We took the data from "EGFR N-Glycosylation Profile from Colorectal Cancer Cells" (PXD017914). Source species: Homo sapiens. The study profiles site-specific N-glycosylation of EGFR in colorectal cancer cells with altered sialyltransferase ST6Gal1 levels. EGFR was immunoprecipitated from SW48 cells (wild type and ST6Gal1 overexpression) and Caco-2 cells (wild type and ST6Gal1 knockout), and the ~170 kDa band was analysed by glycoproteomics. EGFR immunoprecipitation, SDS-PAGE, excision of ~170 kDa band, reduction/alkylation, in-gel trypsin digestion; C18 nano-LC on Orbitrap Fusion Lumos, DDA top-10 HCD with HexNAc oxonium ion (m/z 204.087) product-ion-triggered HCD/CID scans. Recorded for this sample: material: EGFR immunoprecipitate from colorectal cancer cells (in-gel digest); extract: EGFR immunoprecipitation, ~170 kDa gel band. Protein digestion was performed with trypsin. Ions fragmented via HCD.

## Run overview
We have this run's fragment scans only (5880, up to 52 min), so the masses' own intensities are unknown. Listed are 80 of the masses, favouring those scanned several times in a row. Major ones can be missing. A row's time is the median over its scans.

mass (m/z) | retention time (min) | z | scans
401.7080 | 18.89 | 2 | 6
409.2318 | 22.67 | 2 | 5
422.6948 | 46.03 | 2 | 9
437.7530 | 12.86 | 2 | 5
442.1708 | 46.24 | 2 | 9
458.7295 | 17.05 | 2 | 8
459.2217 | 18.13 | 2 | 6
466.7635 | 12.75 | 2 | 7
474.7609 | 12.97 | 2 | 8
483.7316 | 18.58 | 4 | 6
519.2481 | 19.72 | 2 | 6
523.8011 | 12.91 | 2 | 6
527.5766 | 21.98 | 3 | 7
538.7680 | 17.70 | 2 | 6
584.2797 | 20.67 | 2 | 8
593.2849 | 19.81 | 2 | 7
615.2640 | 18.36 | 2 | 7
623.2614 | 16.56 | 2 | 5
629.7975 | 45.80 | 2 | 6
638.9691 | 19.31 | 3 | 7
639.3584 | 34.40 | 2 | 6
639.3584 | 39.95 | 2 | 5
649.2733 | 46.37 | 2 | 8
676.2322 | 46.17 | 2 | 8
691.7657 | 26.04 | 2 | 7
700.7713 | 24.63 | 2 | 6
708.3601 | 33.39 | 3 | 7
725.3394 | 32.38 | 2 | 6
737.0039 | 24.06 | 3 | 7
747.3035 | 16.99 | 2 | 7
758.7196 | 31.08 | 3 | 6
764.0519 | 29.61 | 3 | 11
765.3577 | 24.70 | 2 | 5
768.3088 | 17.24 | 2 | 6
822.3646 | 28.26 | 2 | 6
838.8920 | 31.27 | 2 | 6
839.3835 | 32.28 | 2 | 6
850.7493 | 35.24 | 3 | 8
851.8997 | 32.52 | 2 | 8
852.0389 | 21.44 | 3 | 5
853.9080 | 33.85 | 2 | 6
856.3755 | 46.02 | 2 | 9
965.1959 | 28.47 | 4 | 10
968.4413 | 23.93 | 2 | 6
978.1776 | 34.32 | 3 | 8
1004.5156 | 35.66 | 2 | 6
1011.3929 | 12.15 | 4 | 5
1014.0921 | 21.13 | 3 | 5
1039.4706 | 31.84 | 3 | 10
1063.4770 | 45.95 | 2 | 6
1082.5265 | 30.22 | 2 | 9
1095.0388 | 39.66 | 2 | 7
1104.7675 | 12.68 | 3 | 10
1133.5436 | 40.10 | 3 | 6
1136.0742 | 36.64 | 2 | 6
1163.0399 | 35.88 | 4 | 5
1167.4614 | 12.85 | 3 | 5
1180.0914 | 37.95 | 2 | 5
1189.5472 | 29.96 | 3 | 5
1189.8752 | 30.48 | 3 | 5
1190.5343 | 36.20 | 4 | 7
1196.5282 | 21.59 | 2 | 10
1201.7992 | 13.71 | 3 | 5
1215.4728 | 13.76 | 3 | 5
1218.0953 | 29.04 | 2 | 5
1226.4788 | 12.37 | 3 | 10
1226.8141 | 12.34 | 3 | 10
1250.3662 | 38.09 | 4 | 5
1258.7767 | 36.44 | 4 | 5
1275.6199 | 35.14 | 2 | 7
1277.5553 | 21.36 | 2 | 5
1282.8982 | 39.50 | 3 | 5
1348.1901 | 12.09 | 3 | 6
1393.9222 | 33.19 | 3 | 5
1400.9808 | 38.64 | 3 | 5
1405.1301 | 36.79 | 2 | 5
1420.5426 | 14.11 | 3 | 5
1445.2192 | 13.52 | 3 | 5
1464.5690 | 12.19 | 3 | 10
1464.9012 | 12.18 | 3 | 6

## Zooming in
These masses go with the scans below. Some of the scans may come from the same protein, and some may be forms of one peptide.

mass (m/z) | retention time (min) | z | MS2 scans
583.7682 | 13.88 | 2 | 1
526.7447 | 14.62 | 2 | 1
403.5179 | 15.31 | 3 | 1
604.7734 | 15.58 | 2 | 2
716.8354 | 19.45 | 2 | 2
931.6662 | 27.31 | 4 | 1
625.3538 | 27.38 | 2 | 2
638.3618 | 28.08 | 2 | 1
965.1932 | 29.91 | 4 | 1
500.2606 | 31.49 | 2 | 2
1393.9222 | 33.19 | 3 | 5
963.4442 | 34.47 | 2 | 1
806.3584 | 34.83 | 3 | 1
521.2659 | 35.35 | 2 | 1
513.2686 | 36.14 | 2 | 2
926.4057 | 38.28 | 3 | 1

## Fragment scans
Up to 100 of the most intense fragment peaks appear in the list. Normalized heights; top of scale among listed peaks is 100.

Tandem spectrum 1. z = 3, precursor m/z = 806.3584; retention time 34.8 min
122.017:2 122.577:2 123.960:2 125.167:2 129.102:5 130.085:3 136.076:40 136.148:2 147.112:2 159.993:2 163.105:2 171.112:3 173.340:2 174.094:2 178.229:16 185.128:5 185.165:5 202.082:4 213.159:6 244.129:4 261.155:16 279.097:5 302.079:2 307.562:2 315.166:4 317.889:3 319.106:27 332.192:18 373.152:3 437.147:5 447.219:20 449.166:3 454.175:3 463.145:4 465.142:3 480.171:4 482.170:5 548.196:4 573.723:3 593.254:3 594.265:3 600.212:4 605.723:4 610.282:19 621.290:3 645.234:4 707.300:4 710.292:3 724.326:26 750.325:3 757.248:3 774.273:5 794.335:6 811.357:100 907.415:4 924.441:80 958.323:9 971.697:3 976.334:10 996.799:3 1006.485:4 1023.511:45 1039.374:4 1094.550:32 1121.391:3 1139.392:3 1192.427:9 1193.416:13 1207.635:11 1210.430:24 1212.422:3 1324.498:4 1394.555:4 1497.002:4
Fragment assignments: 129.102 = y1-H2O; 130.085 = y1-NH3; 136.076 = immonium Y; 147.112 = y1; 171.112 = AV internal; 185.128 = AL internal; 185.165 = VL-CO internal; 202.082 = SN internal; 213.159 = VL internal; 244.129 = y2-NH3; 261.155 = y2; 279.097 = YD internal; 302.079 = b3-NH3; 315.166 = y3-NH3; 319.106 = b3; 332.192 = y3; 447.219 = y4; 454.175 = a4; 465.142 = b4-NH3; 480.171 = SNYD internal; 482.170 = b4; 593.254 = y5-NH3; 610.282 = y5; 645.234 = b5; 707.300 = y6-NH3; 724.326 = y6; 757.248 = b6-NH3; 774.273 = b6; 794.335 = y7-NH3; 811.357 = y7; 907.415 = y8-NH3; 924.441 = y8; 958.323 = b8-H2O; 976.334 = b8; 1006.485 = y9-NH3; 1023.511 = y9; 1094.550 = y10; 1121.391 = b9-H2O; 1139.392 = b9; 1192.427 = b10-H2O; 1193.416 = b10-NH3; 1207.635 = y11; 1210.430 = b10; 1394.555 = b12
Match: GNM[Oxidation]YYEN[Deamidated]SYALAVLSNYDANK, 0.95
Source protein: Epidermal growth factor receptor (EGFR, P00533)

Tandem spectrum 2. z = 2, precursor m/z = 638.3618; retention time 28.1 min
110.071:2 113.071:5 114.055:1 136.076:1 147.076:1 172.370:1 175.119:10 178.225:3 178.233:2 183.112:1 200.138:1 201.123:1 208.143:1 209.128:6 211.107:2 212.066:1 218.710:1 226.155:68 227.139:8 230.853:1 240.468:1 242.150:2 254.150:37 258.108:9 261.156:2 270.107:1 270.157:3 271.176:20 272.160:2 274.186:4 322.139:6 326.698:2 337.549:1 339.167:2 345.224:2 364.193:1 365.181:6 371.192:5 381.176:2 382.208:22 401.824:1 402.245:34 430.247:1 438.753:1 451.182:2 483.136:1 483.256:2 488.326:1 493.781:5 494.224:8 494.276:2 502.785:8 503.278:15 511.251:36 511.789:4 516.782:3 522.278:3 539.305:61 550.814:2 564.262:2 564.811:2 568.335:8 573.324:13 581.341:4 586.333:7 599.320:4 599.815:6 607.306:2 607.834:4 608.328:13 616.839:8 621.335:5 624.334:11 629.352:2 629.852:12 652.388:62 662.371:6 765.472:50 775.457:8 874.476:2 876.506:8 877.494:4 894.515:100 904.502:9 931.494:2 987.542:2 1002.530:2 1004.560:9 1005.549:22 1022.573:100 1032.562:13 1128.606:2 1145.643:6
Fragment assignments: 110.071 = immonium H; 113.071 = a1; 175.119 = y1; 226.155 = a2; 242.150 = LQ internal; 254.150 = b2; 258.108 = QE internal; 270.157 = y5++; 274.186 = y2; 326.698 = y6++; 345.224 = y3; 364.193 = b3-H2O; 365.181 = b3-NH3; 371.192 = LQE internal; 382.208 = b3; 402.245 = y4; 438.753 = y8-H2O++; 483.256 = a4; 494.224 = b4-NH3; 502.785 = y9-H2O++; 503.278 = y9-NH3++; 511.251 = b4; 511.789 = y9++; 522.278 = y5-NH3; 539.305 = y5; 568.335 = y10++; 607.306 = b5-NH3; 624.334 = b5; 629.352 = parent-H2O++; 629.852 = parent-NH3++; 652.388 = y6; 765.472 = y7; 874.476 = b7; 876.506 = y8-H2O; 877.494 = y8-NH3; 894.515 = y8; 931.494 = b8; 1002.530 = b9; 1004.560 = y9-H2O; 1005.549 = y9-NH3; 1022.573 = y9
Match: [Delta:H(2)C(2)]-NLQEILHGAVR, 0.50; alternatively something else, 0.50
Source protein: Epidermal growth factor receptor (EGFR, P00533), if the peptide is right

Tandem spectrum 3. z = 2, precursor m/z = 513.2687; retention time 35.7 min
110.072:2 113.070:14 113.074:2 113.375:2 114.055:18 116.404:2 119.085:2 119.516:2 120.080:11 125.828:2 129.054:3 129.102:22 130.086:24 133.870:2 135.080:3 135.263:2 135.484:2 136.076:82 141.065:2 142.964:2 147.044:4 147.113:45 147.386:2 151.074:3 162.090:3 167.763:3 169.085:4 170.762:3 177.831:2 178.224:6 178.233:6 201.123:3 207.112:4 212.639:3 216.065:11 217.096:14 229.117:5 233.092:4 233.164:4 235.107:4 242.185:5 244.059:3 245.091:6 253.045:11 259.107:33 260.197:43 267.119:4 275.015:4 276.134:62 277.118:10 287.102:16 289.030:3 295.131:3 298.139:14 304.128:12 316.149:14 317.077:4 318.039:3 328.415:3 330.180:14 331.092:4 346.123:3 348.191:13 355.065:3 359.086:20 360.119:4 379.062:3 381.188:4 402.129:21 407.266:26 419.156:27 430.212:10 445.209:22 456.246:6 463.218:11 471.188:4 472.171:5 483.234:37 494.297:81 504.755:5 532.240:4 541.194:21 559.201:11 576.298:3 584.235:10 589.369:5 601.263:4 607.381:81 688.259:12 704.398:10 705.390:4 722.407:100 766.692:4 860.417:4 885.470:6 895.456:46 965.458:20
Fragment assignments: 113.070 = a1; 120.080 = immonium F; 129.102 = y1-H2O; 130.086 = y1-NH3; 136.076 = immonium Y; 141.065 = b1; 147.113 = y1; 201.123 = LS internal; 207.112 = SF-CO internal; 217.096 = SF-H2O internal; 229.117 = DL internal; 235.107 = SF internal; 242.185 = y2-H2O; 260.197 = y2; 276.134 = a2; 287.102 = b2-NH3; 298.139 = DLS-H2O internal; 304.128 = b2; 316.149 = DLS internal; 330.180 = LSF-H2O internal; 348.191 = LSF internal; 402.129 = b3-NH3; 407.266 = y3; 419.156 = b3; 463.218 = DLSF internal; 494.297 = y4; 504.755 = parent-NH3++; 532.240 = b4; 589.369 = y5-H2O; 601.263 = b5-H2O; 607.381 = y5; 704.398 = y6-H2O; 722.407 = y6; 885.470 = y7
Match: [Delta:H(2)C(2)]-NYDLSFLK, 0.60; alternatively something else, 0.40
Source protein: Epidermal growth factor receptor (EGFR, P00533), if the peptide is right

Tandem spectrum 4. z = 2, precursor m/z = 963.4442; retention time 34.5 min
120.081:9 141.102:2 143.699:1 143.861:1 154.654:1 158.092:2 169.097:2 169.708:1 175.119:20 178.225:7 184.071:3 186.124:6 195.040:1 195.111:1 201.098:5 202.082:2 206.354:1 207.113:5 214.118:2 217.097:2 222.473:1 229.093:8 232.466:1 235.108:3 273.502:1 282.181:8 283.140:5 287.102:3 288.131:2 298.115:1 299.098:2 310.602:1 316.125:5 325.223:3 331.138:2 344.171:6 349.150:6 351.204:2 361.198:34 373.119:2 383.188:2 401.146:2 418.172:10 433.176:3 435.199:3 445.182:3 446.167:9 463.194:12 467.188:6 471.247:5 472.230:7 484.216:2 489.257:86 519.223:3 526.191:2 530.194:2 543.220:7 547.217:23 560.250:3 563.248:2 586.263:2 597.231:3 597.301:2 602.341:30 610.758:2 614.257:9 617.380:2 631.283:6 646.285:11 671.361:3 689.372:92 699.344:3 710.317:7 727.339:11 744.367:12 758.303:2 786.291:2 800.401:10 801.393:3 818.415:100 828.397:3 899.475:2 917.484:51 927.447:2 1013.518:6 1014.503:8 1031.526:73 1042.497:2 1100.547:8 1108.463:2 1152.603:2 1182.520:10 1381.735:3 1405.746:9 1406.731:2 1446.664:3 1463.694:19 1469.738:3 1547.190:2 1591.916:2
Fragment assignments: 120.081 = immonium F; 141.102 = PA-CO internal; 158.092 = y1-NH3; 169.097 = PA internal; 175.119 = y1; 184.071 = SN-H2O internal; 186.124 = NV-CO internal; 201.098 = NN-CO internal; 202.082 = SN internal; 207.113 = a2; 214.118 = NV internal; 217.097 = b2-H2O; 229.093 = NN internal; 235.108 = b2; 282.181 = PAL internal; 283.140 = NPA internal; 298.115 = SNN-H2O internal; 316.125 = SNN internal; 331.138 = b3-H2O; 344.171 = y2-NH3; 349.150 = b3; 361.198 = y2; 433.176 = PALC[Trioxidation] internal; 435.199 = a4; 445.182 = b4-H2O; 446.167 = b4-NH3; 463.194 = b4; 471.247 = y3-H2O; 472.230 = y3-NH3; 489.257 = y3; 543.220 = b5-NH3; 547.217 = PALC[Trioxidation]N internal; 560.250 = b5; 602.341 = y4; 614.257 = b6-NH3; 631.283 = b6; 646.285 = PALC[Trioxidation]NV internal; 671.361 = y5-H2O; 689.372 = y5; 727.339 = b7-NH3; 744.367 = b7; 800.401 = y6-H2O; 801.393 = y6-NH3; 818.415 = y6; 899.475 = y7-H2O; 917.484 = y7; 1013.518 = y8-H2O; 1014.503 = y8-NH3; 1031.526 = y8; 1108.463 = b10; 1182.520 = y9; 1446.664 = y12-NH3; 1463.694 = y12
Match: FSNNPALC[Trioxidation]NVESIQWR, 0.90
Source protein: Epidermal growth factor receptor (EGFR, P00533)

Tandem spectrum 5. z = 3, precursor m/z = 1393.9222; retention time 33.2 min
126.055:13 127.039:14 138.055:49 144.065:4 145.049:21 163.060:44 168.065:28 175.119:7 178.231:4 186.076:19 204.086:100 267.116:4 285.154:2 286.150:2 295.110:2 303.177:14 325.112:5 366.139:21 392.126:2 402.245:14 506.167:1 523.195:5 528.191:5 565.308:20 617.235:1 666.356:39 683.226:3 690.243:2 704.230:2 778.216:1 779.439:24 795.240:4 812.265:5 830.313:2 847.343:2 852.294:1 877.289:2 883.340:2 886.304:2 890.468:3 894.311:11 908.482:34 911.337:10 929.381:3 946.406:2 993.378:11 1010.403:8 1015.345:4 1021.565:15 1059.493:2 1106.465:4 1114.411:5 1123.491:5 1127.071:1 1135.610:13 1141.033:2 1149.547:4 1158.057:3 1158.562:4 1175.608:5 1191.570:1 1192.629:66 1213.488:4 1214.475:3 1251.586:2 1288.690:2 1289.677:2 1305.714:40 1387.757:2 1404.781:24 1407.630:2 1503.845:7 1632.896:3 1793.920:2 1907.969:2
Fragment assignments: -
Match: unassigned

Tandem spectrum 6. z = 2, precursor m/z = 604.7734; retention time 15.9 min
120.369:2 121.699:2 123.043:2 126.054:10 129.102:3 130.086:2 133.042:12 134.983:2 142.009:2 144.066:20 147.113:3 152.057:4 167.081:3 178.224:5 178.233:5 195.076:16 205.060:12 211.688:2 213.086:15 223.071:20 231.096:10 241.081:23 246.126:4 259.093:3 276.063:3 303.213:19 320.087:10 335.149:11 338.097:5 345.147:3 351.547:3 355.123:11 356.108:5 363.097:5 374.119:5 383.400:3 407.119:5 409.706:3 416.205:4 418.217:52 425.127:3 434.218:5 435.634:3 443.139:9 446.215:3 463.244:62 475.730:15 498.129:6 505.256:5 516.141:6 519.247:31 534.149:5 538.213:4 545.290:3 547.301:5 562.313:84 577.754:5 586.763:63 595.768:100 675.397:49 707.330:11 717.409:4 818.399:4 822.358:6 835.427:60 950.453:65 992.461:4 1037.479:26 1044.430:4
Fragment assignments: 129.102 = y1-H2O; 130.086 = y1-NH3; 133.042 = immonium C(cam); 144.066 = a1; 147.113 = y1; 231.096 = a2; 241.081 = b2-H2O; 259.093 = b2; 276.063 = DC[Carbamidomethyl] internal; 303.213 = y2; 356.108 = b3-H2O; 363.097 = SDC[Carbamidomethyl] internal; 374.119 = b3; 409.706 = y6-NH3++; 416.205 = VC[Carbamidomethyl]R internal; 418.217 = y6++; 446.215 = y3-NH3; 463.244 = y3; 475.730 = y7++; 516.141 = b4-H2O; 519.247 = y8++; 534.149 = b4; 545.290 = y4-NH3; 562.313 = y4; 595.768 = parent-H2O++; 675.397 = y5; 818.399 = y6-NH3; 835.427 = y6; 950.453 = y7; 1037.479 = y8; 1044.430 = b8-H2O
Match: [Acetyl]-ESDC[Carbamidomethyl]LVC[Carbamidomethyl]RK, 0.90
Source protein: Epidermal growth factor receptor (EGFR, P00533)

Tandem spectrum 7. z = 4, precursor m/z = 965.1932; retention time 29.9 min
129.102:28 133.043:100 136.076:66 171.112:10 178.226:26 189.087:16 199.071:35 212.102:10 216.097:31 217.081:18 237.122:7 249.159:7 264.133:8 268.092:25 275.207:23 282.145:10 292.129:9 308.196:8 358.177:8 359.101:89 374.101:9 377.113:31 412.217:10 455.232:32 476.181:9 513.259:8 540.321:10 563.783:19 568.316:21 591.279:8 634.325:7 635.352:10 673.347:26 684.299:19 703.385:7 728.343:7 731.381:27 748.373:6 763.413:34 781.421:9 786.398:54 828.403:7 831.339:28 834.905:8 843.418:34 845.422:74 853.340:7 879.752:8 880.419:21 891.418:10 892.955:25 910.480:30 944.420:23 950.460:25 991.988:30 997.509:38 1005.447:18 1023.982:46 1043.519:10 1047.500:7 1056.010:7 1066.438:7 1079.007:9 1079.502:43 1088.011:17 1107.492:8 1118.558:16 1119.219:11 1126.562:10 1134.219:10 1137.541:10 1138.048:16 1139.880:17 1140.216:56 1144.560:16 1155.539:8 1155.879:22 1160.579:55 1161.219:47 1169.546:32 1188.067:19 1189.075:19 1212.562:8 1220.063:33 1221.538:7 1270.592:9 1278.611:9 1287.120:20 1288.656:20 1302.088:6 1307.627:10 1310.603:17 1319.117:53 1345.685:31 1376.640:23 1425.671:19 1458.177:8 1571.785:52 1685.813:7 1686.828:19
Fragment assignments: 129.102 = y1-H2O; 133.043 = immonium C(cam); 136.076 = immonium Y; 189.087 = a2; 199.071 = b2-H2O; 212.102 = NP internal; 217.081 = b2; 264.133 = YQ-CO internal; 275.207 = y2; 292.129 = YQ internal; 308.196 = PPL internal; 358.177 = PLM[Oxidation] internal; 359.101 = b3-H2O; 377.113 = b3; 412.217 = PEGK internal; 455.232 = PPLM[Oxidation] internal; 476.181 = M[Oxidation]DVN internal; 568.316 = PPLM[Oxidation]L internal; 591.279 = PTTYQ internal; 634.325 = PLM[Oxidation]LY internal; 635.352 = y5; 673.347 = y12++; 684.299 = b6; 731.381 = PPLM[Oxidation]LY internal; 748.373 = PLM[Oxidation]LYN internal; 763.413 = y7; 786.398 = y14++; 831.339 = b7; 834.905 = y15-NH3++; 843.418 = y15++; 879.752 = y23+++; 880.419 = b8-CH4SO; 892.955 = y16++; 910.480 = y8; 944.420 = b8; 950.460 = y17++; 991.988 = y18-CH4SO++; 997.509 = y9; 1023.982 = y18++; 1056.010 = y19-CH4SO++; 1079.007 = y19-H2O++; 1079.502 = y19-NH3++; 1088.011 = y19++; 1107.492 = b9; 1137.541 = y20-CH4SO++; 1138.048 = y20-CH4SO++ isotope; 1160.579 = y10; 1161.219 = y30+++; 1169.546 = y20++; 1188.067 = y21-CH4SO++; 1220.063 = y21++; 1221.538 = b10; 1270.592 = y22++; 1287.120 = y23-CH4SO++; 1288.656 = y11; 1310.603 = y23-NH3++; 1319.117 = y23++; 1345.685 = y12; 1571.785 = y14; 1685.813 = y15
Match: DTC[Carbamidomethyl]PPLM[Oxidation]LYNPTTYQM[Oxidation]DVNPEGKYSFGATC[Carbamidomethyl]VKK, 0.99
Source protein: Epidermal growth factor receptor (EGFR, P00533)

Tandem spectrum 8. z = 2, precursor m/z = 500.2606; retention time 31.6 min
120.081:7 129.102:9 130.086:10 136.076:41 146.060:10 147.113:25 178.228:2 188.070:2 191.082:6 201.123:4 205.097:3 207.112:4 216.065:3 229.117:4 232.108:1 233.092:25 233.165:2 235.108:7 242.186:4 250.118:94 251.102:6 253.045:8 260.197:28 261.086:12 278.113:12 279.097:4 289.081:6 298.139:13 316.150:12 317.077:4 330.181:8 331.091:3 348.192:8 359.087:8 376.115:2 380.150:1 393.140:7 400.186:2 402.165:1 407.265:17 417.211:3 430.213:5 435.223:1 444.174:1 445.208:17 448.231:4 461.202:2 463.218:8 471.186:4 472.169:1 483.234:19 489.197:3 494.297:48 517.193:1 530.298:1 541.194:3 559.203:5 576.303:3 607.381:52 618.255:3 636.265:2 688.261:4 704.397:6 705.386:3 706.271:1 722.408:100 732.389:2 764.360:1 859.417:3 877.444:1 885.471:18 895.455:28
Fragment assignments: 120.081 = immonium F; 129.102 = y1-H2O; 130.086 = y1-NH3; 136.076 = immonium Y; 147.113 = y1; 201.123 = LS internal; 207.112 = SF-CO internal; 229.117 = DL internal; 235.108 = SF internal; 242.186 = y2-H2O; 250.118 = a2; 251.102 = YD-CO internal; 260.197 = y2; 261.086 = b2-NH3; 278.113 = b2; 279.097 = YD internal; 298.139 = DLS-H2O internal; 316.150 = DLS internal; 330.181 = LSF-H2O internal; 348.192 = LSF internal; 376.115 = b3-NH3; 393.140 = b3; 407.265 = y3; 463.218 = DLSF internal; 489.197 = b4-NH3; 494.297 = y4; 607.381 = y5; 704.397 = y6-H2O; 705.386 = y6-NH3; 722.408 = y6; 885.471 = y7
Match: NYDLSFLK, 0.99
Source protein: Epidermal growth factor receptor (EGFR, P00533)

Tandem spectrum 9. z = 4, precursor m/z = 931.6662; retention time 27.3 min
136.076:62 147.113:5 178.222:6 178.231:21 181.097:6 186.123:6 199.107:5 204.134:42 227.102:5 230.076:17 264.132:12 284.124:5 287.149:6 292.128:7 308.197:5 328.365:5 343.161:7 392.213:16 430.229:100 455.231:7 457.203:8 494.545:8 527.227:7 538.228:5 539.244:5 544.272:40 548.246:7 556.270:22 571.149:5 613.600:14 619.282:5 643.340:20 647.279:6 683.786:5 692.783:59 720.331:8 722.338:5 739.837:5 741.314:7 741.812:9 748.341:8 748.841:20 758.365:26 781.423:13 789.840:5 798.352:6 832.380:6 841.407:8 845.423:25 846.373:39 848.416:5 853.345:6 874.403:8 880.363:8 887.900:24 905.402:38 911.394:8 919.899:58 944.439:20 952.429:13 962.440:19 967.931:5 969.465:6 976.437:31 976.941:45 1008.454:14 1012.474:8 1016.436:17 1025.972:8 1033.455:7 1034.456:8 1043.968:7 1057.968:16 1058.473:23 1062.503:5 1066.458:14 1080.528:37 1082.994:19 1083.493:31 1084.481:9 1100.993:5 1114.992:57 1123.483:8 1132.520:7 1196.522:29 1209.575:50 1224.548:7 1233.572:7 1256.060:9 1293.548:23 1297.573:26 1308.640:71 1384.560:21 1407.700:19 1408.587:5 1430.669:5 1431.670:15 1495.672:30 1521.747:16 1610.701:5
Fragment assignments: 136.076 = immonium Y; 147.113 = y1; 181.097 = PT-H2O internal; 186.123 = y2-H2O; 199.107 = PT internal; 204.134 = y2; 227.102 = PE internal; 264.132 = YQ-CO internal; 284.124 = PEG internal; 287.149 = b2-NH3; 292.128 = YQ internal; 308.197 = PPL internal; 430.229 = y4; 455.231 = PPLM[Oxidation] internal; 494.545 = b12+++; 544.272 = y5; 548.246 = b4; 613.600 = b15+++; 619.282 = b5; 643.340 = y6; 683.786 = b11-H2O++; 692.783 = b11++; 720.331 = b6; 741.314 = b12++; 741.812 = b12++ isotope; 748.341 = y13++; 758.365 = y7; 789.840 = b13++; 841.407 = y8-CH4SO; 846.373 = b14++; 880.363 = b7; 905.402 = y8; 919.899 = b15++; 967.931 = b16-NH3++; 969.465 = y9-CH4SO; 976.437 = b16++; 976.941 = b16++ isotope; 1008.454 = b8; 1016.436 = y9-NH3; 1033.455 = y9; 1034.456 = y9 isotope; 1057.968 = b17++; 1058.473 = b17++ isotope; 1114.992 = b18++; 1123.483 = b9; 1132.520 = y10-CH4SO; 1196.522 = y10; 1233.572 = y11-CH4SO; 1256.060 = b21-NH3++; 1297.573 = y11; 1384.560 = b11; 1431.670 = y13-CH4SO; 1495.672 = y13
Match: FRDEATC[Carbamidomethyl]KDTC[Carbamidomethyl]PPLM[Oxidation]LYNPTTYQM[Oxidation]DVNPEGK, 0.99
Source protein: Epidermal growth factor receptor (EGFR, P00533)

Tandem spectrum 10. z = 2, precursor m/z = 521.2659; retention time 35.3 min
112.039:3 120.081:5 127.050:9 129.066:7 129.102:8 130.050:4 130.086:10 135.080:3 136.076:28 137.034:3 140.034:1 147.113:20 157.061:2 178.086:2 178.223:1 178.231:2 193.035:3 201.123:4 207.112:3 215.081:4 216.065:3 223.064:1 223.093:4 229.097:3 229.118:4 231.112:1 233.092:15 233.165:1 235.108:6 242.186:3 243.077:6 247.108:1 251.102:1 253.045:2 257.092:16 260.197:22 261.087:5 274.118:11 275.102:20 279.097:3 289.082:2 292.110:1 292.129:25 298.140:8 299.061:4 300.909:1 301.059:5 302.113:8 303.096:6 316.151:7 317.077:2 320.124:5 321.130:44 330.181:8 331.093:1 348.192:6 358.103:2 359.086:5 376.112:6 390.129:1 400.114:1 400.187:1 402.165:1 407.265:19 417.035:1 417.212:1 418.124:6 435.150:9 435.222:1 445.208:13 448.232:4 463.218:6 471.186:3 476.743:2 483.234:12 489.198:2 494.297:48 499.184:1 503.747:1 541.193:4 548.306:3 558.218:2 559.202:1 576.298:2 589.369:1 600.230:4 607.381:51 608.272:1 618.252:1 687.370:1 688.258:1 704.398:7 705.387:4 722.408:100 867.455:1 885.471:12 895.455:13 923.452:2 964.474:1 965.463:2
Against scan 8, the neutral mass is about 42.01 Da heavier. Recurring here: that scan's y1, y2, y3, y4, y5, y6 and y7. Shifted by that mass: scan 8's b2 to 320.124, b3 to 435.150.
Fragment assignments: 120.081 = immonium F; 129.066 = a1; 129.102 = y1-H2O; 130.086 = y1-NH3; 136.076 = immonium Y; 147.113 = y1; 157.061 = b1; 201.123 = LS internal; 207.112 = SF-CO internal; 229.118 = DL internal; 235.108 = SF internal; 242.186 = y2-H2O; 251.102 = YD-CO internal; 260.197 = y2; 279.097 = YD internal; 292.129 = a2; 298.140 = DLS-H2O internal; 302.113 = b2-H2O; 303.096 = b2-NH3; 316.151 = DLS internal; 320.124 = b2; 330.181 = LSF-H2O internal; 348.192 = LSF internal; 407.265 = y3; 418.124 = b3-NH3; 435.150 = b3; 463.218 = DLSF internal; 494.297 = y4; 589.369 = y5-H2O; 607.381 = y5; 704.398 = y6-H2O; 705.387 = y6-NH3; 722.408 = y6; 867.455 = y7-H2O; 885.471 = y7
Match: [Acetyl]-NYDLSFLK, 0.50; alternatively something else, 0.50
Source protein: Epidermal growth factor receptor (EGFR, P00533), if the peptide is right

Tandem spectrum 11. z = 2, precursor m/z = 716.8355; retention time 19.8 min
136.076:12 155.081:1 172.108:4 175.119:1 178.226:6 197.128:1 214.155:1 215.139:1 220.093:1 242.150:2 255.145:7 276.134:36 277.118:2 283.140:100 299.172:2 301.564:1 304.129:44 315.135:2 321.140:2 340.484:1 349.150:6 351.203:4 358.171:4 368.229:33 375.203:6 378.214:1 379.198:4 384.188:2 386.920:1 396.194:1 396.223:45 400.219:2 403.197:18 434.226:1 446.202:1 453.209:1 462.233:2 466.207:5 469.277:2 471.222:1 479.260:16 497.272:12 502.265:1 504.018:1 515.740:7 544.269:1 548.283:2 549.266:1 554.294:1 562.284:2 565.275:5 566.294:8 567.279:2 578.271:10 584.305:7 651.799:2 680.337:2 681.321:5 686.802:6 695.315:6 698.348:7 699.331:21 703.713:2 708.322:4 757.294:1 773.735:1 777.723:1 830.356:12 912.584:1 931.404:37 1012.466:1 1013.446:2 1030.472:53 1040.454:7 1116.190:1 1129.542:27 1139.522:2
Fragment assignments: 136.076 = immonium Y; 175.119 = y1; 276.134 = a2; 304.129 = b2; 358.171 = y6++; 375.203 = a3; 403.197 = b3; 453.209 = VTDH internal; 466.207 = y8++; 502.265 = b4; 515.740 = y9++; 565.275 = y10++; 578.271 = y5; 708.322 = parent-NH3++; 830.356 = y7; 931.404 = y8; 1012.466 = y9-H2O; 1013.446 = y9-NH3; 1030.472 = y9; 1129.542 = y10
Match: [Delta:H(2)C(2)]-NYVVTDHGSC[Carbamidomethyl]VR, 0.80; alternatively something else, 0.20
Source protein: Epidermal growth factor receptor (EGFR, P00533), if the peptide is right

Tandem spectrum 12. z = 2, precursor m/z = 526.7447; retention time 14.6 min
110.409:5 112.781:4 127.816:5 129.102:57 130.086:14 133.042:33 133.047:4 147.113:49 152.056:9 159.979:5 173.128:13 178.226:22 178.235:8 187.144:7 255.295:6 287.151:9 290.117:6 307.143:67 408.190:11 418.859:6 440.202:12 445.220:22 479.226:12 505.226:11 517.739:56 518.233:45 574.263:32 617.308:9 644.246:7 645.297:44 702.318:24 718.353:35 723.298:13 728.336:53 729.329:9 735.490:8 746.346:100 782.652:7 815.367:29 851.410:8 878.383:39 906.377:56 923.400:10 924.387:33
Fragment assignments: 129.102 = y1-H2O; 130.086 = y1-NH3; 133.042 = immonium C(cam); 147.113 = y1; 290.117 = y2-NH3; 307.143 = y2; 408.190 = y3; 440.202 = y7++; 445.220 = b3; 479.226 = y4; 517.739 = parent-H2O++; 518.233 = parent-NH3++; 574.263 = b4; 617.308 = a5; 645.297 = b5; 718.353 = a6; 723.298 = y6; 728.336 = b6-H2O; 746.346 = b6; 878.383 = a7; 906.377 = b7
Match: [Delta:H(2)C(2)]-FRDEATC[Carbamidomethyl]K, 0.90
Source protein: Epidermal growth factor receptor (EGFR, P00533)

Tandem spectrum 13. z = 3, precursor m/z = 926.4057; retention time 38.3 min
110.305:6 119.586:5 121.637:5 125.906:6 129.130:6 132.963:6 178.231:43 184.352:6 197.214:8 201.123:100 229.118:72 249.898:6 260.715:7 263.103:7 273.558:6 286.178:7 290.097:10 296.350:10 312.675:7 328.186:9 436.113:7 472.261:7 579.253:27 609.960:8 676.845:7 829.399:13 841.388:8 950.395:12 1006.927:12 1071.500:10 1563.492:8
Fragment assignments: 201.123 = a2; 229.118 = b2; 263.103 = DF internal; 290.097 = SSD internal; 328.186 = b3; 579.253 = y5; 829.399 = y7; 950.395 = y16++; 1006.927 = y17++; 1071.500 = y9
Match: DIVSSDFLSNMSM[Oxidation]DFQNHLGSC[Carbamidomethyl]QK picked at isotope +1, 0.50; alternatively DIVSSDFLSNM[Oxidation]SMDFQNHLGSC[Carbamidomethyl]QK picked at isotope +1, 0.40
Source protein: Epidermal growth factor receptor (EGFR, P00533)

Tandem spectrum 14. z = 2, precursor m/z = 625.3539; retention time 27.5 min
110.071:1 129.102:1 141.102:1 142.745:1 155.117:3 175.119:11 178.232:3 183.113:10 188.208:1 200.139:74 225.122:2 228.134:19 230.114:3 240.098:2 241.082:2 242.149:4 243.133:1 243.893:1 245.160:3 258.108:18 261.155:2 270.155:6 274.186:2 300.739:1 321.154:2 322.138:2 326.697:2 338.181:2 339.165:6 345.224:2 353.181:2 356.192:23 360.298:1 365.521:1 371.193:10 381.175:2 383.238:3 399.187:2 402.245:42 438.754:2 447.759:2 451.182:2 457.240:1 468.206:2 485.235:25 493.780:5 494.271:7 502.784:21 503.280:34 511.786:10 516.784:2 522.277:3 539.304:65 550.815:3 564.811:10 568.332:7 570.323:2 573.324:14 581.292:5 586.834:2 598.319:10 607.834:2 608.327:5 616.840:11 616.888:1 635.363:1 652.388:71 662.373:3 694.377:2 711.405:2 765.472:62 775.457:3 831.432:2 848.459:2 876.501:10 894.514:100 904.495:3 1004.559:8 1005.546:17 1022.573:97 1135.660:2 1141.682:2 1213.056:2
Fragment assignments: 110.071 = immonium H; 175.119 = y1; 200.139 = a2; 225.122 = EI-H2O internal; 228.134 = b2; 230.114 = QE-CO internal; 240.098 = QE-H2O internal; 242.149 = LQ internal; 243.133 = EI internal; 258.108 = QE internal; 270.155 = y5++; 274.186 = y2; 326.697 = y6++; 338.181 = b3-H2O; 339.165 = b3-NH3; 345.224 = y3; 353.181 = LQE-H2O internal; 356.192 = b3; 371.193 = LQE internal; 383.238 = y7++; 402.245 = y4; 438.754 = y8-H2O++; 447.759 = y8++; 457.240 = a4; 468.206 = b4-NH3; 485.235 = b4; 502.784 = y9-H2O++; 503.280 = y9-NH3++; 511.786 = y9++; 522.277 = y5-NH3; 539.304 = y5; 568.332 = y10++; 570.323 = a5; 581.292 = b5-NH3; 598.319 = b5; 616.840 = parent-NH3++; 635.363 = y6-NH3; 652.388 = y6; 694.377 = b6-NH3; 711.405 = b6; 765.472 = y7; 831.432 = b7-NH3; 848.459 = b7; 876.501 = y8-H2O; 894.514 = y8; 1004.559 = y9-H2O; 1005.546 = y9-NH3; 1022.573 = y9; 1135.660 = y10
Match: NLQEILHGAVR, 0.99
Source protein: Epidermal growth factor receptor (EGFR, P00533)

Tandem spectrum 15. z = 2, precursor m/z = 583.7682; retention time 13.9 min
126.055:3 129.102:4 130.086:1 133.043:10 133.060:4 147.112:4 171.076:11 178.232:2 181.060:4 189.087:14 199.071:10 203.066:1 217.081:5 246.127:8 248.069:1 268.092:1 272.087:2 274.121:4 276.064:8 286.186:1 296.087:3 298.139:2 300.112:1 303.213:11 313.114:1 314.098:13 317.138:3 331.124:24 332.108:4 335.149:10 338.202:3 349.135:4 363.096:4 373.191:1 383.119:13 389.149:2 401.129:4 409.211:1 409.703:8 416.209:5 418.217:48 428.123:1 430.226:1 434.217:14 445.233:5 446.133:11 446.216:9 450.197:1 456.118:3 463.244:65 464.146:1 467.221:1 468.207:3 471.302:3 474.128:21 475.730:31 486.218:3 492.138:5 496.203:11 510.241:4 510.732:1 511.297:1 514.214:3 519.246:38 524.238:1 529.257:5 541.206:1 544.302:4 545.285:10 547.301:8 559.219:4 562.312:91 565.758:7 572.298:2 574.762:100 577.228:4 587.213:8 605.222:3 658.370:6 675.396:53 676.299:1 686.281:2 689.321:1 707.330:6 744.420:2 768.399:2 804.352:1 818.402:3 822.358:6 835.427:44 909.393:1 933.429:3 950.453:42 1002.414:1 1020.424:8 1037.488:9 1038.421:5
Against scan 6, the neutral mass is about 42.01 Da lighter. Shared peaks include that scan's y4, y5, y6, y6++, y7, y7++, y8 and y8++. Moved by the same mass: scan 6's b2 to 217.081, b3 to 332.108, b4 to 492.138.
Fragment assignments: 129.102 = y1-H2O; 130.086 = y1-NH3; 133.043 = immonium C(cam); 147.112 = y1; 189.087 = a2; 199.071 = b2-H2O; 203.066 = SD internal; 217.081 = b2; 246.127 = C[Carbamidomethyl]L-CO internal; 248.069 = DC[Carbamidomethyl]-CO internal; 274.121 = C[Carbamidomethyl]L internal; 276.064 = DC[Carbamidomethyl] internal; 286.186 = y2-NH3; 303.213 = y2; 314.098 = b3-H2O; 317.138 = C[Carbamidomethyl]R internal; 332.108 = b3; 338.202 = y5++; 363.096 = SDC[Carbamidomethyl] internal; 373.191 = C[Carbamidomethyl]LV internal; 389.149 = DC[Carbamidomethyl]L internal; 409.703 = y6-NH3++; 416.209 = VC[Carbamidomethyl]R internal; 418.217 = y6++; 445.233 = y3-H2O; 446.216 = y3-NH3; 463.244 = y3; 464.146 = a4; 467.221 = y7-NH3++; 474.128 = b4-H2O; 475.730 = y7++; 492.138 = b4; 510.241 = y8-H2O++; 510.732 = y8-NH3++; 519.246 = y8++; 544.302 = y4-H2O; 545.285 = y4-NH3; 562.312 = y4; 574.762 = parent-H2O++; 577.228 = a5; 587.213 = b5-H2O; 605.222 = b5; 658.370 = y5-NH3; 675.396 = y5; 686.281 = b6-H2O; 818.402 = y6-NH3; 835.427 = y6; 933.429 = y7-NH3; 950.453 = y7; 1002.414 = b8-H2O; 1020.424 = b8; 1037.488 = y8
Match: ESDC[Carbamidomethyl]LVC[Carbamidomethyl]RK, 0.99
Source protein: Epidermal growth factor receptor (EGFR, P00533)

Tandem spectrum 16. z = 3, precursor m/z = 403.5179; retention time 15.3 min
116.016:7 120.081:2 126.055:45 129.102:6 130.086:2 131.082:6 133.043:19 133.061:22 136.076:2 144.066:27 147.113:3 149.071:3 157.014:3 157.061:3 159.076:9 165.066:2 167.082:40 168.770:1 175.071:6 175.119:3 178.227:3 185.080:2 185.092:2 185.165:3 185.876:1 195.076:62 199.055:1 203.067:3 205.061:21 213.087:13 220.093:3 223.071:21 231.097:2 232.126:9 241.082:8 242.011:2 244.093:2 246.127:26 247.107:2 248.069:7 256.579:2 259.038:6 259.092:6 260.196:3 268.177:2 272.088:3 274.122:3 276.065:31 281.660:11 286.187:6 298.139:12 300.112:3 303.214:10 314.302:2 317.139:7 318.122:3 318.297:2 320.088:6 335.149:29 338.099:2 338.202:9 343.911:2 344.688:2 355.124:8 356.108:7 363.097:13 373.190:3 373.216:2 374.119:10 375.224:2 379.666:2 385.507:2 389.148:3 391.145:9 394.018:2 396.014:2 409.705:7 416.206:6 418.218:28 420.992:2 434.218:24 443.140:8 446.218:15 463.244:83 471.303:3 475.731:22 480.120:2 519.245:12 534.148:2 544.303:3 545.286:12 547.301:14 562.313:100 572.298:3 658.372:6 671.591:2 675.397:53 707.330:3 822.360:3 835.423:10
The same neutral mass as scan 6, at another charge. Recurring here: scan 6's y2, y3, y4, y5, y6, y6++, y7++ and y8++.
Fragment assignments: 129.102 = y1-H2O; 130.086 = y1-NH3; 133.043 = immonium C(cam); 144.066 = a1; 147.113 = y1; 175.071 = SD-CO internal; 203.067 = SD internal; 231.097 = a2; 232.126 = y3++; 241.082 = b2-H2O; 246.127 = C[Carbamidomethyl]L-CO internal; 248.069 = DC[Carbamidomethyl]-CO internal; 259.092 = b2; 274.122 = C[Carbamidomethyl]L internal; 276.065 = DC[Carbamidomethyl] internal; 281.660 = y4++; 286.187 = y2-NH3; 303.214 = y2; 317.139 = C[Carbamidomethyl]R internal; 338.202 = y5++; 356.108 = b3-H2O; 363.097 = SDC[Carbamidomethyl] internal; 373.190 = C[Carbamidomethyl]LV internal; 374.119 = b3; 389.148 = DC[Carbamidomethyl]L internal; 409.705 = y6-NH3++; 416.206 = VC[Carbamidomethyl]R internal; 418.218 = y6++; 446.218 = y3-NH3; 463.244 = y3; 475.731 = y7++; 519.245 = y8++; 534.148 = b4; 544.303 = y4-H2O; 545.286 = y4-NH3; 562.313 = y4; 658.372 = y5-NH3; 675.397 = y5; 835.423 = y6
Match: [Acetyl]-ESDC[Carbamidomethyl]LVC[Carbamidomethyl]RK, 0.90
Source protein: Epidermal growth factor receptor (EGFR, P00533)

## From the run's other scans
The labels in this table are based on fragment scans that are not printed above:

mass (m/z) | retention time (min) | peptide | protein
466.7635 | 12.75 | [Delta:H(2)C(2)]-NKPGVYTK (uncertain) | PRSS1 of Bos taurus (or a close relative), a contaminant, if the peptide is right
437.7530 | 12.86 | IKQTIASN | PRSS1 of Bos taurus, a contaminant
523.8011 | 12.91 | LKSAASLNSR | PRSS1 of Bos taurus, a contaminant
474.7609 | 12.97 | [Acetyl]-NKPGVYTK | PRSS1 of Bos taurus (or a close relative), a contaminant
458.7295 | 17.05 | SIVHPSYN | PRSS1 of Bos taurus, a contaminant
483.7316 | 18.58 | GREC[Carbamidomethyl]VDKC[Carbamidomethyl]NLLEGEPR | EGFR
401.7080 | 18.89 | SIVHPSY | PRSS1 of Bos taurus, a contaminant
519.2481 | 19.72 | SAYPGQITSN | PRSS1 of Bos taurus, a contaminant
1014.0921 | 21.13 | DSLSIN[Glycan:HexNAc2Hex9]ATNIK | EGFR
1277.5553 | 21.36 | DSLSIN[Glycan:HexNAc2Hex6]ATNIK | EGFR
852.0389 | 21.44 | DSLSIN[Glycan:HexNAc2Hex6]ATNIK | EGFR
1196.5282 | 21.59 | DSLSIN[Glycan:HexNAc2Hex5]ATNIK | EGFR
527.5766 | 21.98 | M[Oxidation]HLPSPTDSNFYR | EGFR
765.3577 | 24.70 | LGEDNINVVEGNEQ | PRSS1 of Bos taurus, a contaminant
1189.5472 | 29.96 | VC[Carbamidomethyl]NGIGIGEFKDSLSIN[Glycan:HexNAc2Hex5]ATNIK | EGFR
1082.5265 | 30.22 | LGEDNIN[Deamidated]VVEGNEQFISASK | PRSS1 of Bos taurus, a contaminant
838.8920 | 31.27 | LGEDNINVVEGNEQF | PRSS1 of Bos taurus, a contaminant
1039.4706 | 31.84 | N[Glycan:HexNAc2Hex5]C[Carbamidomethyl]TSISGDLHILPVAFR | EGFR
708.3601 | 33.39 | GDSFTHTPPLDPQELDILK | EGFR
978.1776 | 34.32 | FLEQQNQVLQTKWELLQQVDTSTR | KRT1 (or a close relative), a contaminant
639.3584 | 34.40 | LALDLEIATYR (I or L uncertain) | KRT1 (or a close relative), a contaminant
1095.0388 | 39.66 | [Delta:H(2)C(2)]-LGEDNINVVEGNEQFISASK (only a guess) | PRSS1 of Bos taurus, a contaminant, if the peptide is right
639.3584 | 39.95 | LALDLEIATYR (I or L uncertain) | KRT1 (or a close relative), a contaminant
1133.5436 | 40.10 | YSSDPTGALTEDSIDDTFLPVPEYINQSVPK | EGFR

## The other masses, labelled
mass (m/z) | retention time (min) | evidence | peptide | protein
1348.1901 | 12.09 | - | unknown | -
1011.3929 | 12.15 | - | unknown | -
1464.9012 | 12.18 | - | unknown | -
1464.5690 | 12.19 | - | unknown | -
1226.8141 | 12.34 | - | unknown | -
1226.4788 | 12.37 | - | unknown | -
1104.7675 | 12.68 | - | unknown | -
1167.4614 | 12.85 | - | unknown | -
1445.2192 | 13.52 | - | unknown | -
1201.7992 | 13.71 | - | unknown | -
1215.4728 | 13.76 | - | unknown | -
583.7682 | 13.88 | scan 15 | ESDC[Carbamidomethyl]LVC[Carbamidomethyl]RK | EGFR
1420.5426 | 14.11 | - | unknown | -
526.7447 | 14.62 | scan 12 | [Delta:H(2)C(2)]-FRDEATC[Carbamidomethyl]K | EGFR
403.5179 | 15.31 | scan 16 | [Acetyl]-ESDC[Carbamidomethyl]LVC[Carbamidomethyl]RK | EGFR
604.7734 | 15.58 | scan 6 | [Acetyl]-ESDC[Carbamidomethyl]LVC[Carbamidomethyl]RK | EGFR
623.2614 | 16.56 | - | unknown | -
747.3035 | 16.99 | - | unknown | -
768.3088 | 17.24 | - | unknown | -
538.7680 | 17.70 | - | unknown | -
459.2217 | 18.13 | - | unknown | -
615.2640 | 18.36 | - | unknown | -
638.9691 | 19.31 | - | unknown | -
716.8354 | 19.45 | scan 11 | [Delta:H(2)C(2)]-NYVVTDHGSC[Carbamidomethyl]VR (uncertain) | EGFR, if the peptide is right
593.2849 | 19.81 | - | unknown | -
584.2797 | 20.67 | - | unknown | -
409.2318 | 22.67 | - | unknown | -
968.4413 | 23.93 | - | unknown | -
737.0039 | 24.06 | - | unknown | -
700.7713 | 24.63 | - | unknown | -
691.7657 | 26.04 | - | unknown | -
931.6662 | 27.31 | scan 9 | FRDEATC[Carbamidomethyl]KDTC[Carbamidomethyl]PPLM[Oxidation]LYNPTTYQM[Oxidation]DVNPEGK | EGFR
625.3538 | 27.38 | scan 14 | NLQEILHGAVR | EGFR
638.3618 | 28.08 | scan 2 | [Delta:H(2)C(2)]-NLQEILHGAVR (uncertain) | EGFR, if the peptide is right
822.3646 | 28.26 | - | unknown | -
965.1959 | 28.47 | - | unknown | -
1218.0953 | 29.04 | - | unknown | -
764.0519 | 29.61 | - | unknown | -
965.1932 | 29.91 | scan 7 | DTC[Carbamidomethyl]PPLM[Oxidation]LYNPTTYQM[Oxidation]DVNPEGKYSFGATC[Carbamidomethyl]VKK | EGFR
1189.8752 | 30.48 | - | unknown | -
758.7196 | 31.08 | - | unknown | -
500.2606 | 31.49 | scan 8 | NYDLSFLK | EGFR
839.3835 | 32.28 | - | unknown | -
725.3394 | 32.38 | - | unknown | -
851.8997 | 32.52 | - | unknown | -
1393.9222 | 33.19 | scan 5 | unknown | -
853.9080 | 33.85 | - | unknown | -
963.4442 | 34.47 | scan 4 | FSNNPALC[Trioxidation]NVESIQWR | EGFR
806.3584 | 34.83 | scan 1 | GNM[Oxidation]YYEN[Deamidated]SYALAVLSNYDANK | EGFR
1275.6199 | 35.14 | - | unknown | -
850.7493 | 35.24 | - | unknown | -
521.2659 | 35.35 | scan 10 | [Acetyl]-NYDLSFLK (uncertain) | EGFR, if the peptide is right
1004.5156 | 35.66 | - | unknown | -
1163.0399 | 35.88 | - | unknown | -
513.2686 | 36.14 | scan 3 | [Delta:H(2)C(2)]-NYDLSFLK (uncertain) | EGFR, if the peptide is right
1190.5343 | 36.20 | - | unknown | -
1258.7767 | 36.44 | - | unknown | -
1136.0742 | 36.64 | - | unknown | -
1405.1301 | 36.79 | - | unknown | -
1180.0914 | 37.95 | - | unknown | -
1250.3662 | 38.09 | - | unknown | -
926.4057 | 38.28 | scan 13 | DIVSSDFLSNMSM[Oxidation]DFQNHLGSC[Carbamidomethyl]QK picked at isotope +1 (site uncertain) | EGFR
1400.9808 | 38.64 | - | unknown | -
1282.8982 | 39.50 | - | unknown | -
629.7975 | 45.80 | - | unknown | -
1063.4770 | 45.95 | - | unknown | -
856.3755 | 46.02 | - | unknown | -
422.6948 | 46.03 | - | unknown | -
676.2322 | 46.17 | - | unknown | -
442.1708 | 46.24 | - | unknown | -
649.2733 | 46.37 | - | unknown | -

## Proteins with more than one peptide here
- Scans 1, 4, 6, 7, 8, 9, 12, 13, 14, 15 and 16: 9 peptides of Epidermal growth factor receptor (EGFR, P00533). These scans cover residues 73-80, 109-129, 139-189 and 245-294 of its 1210 residues. Scans 2, 3, 10 and 11 may belong here too.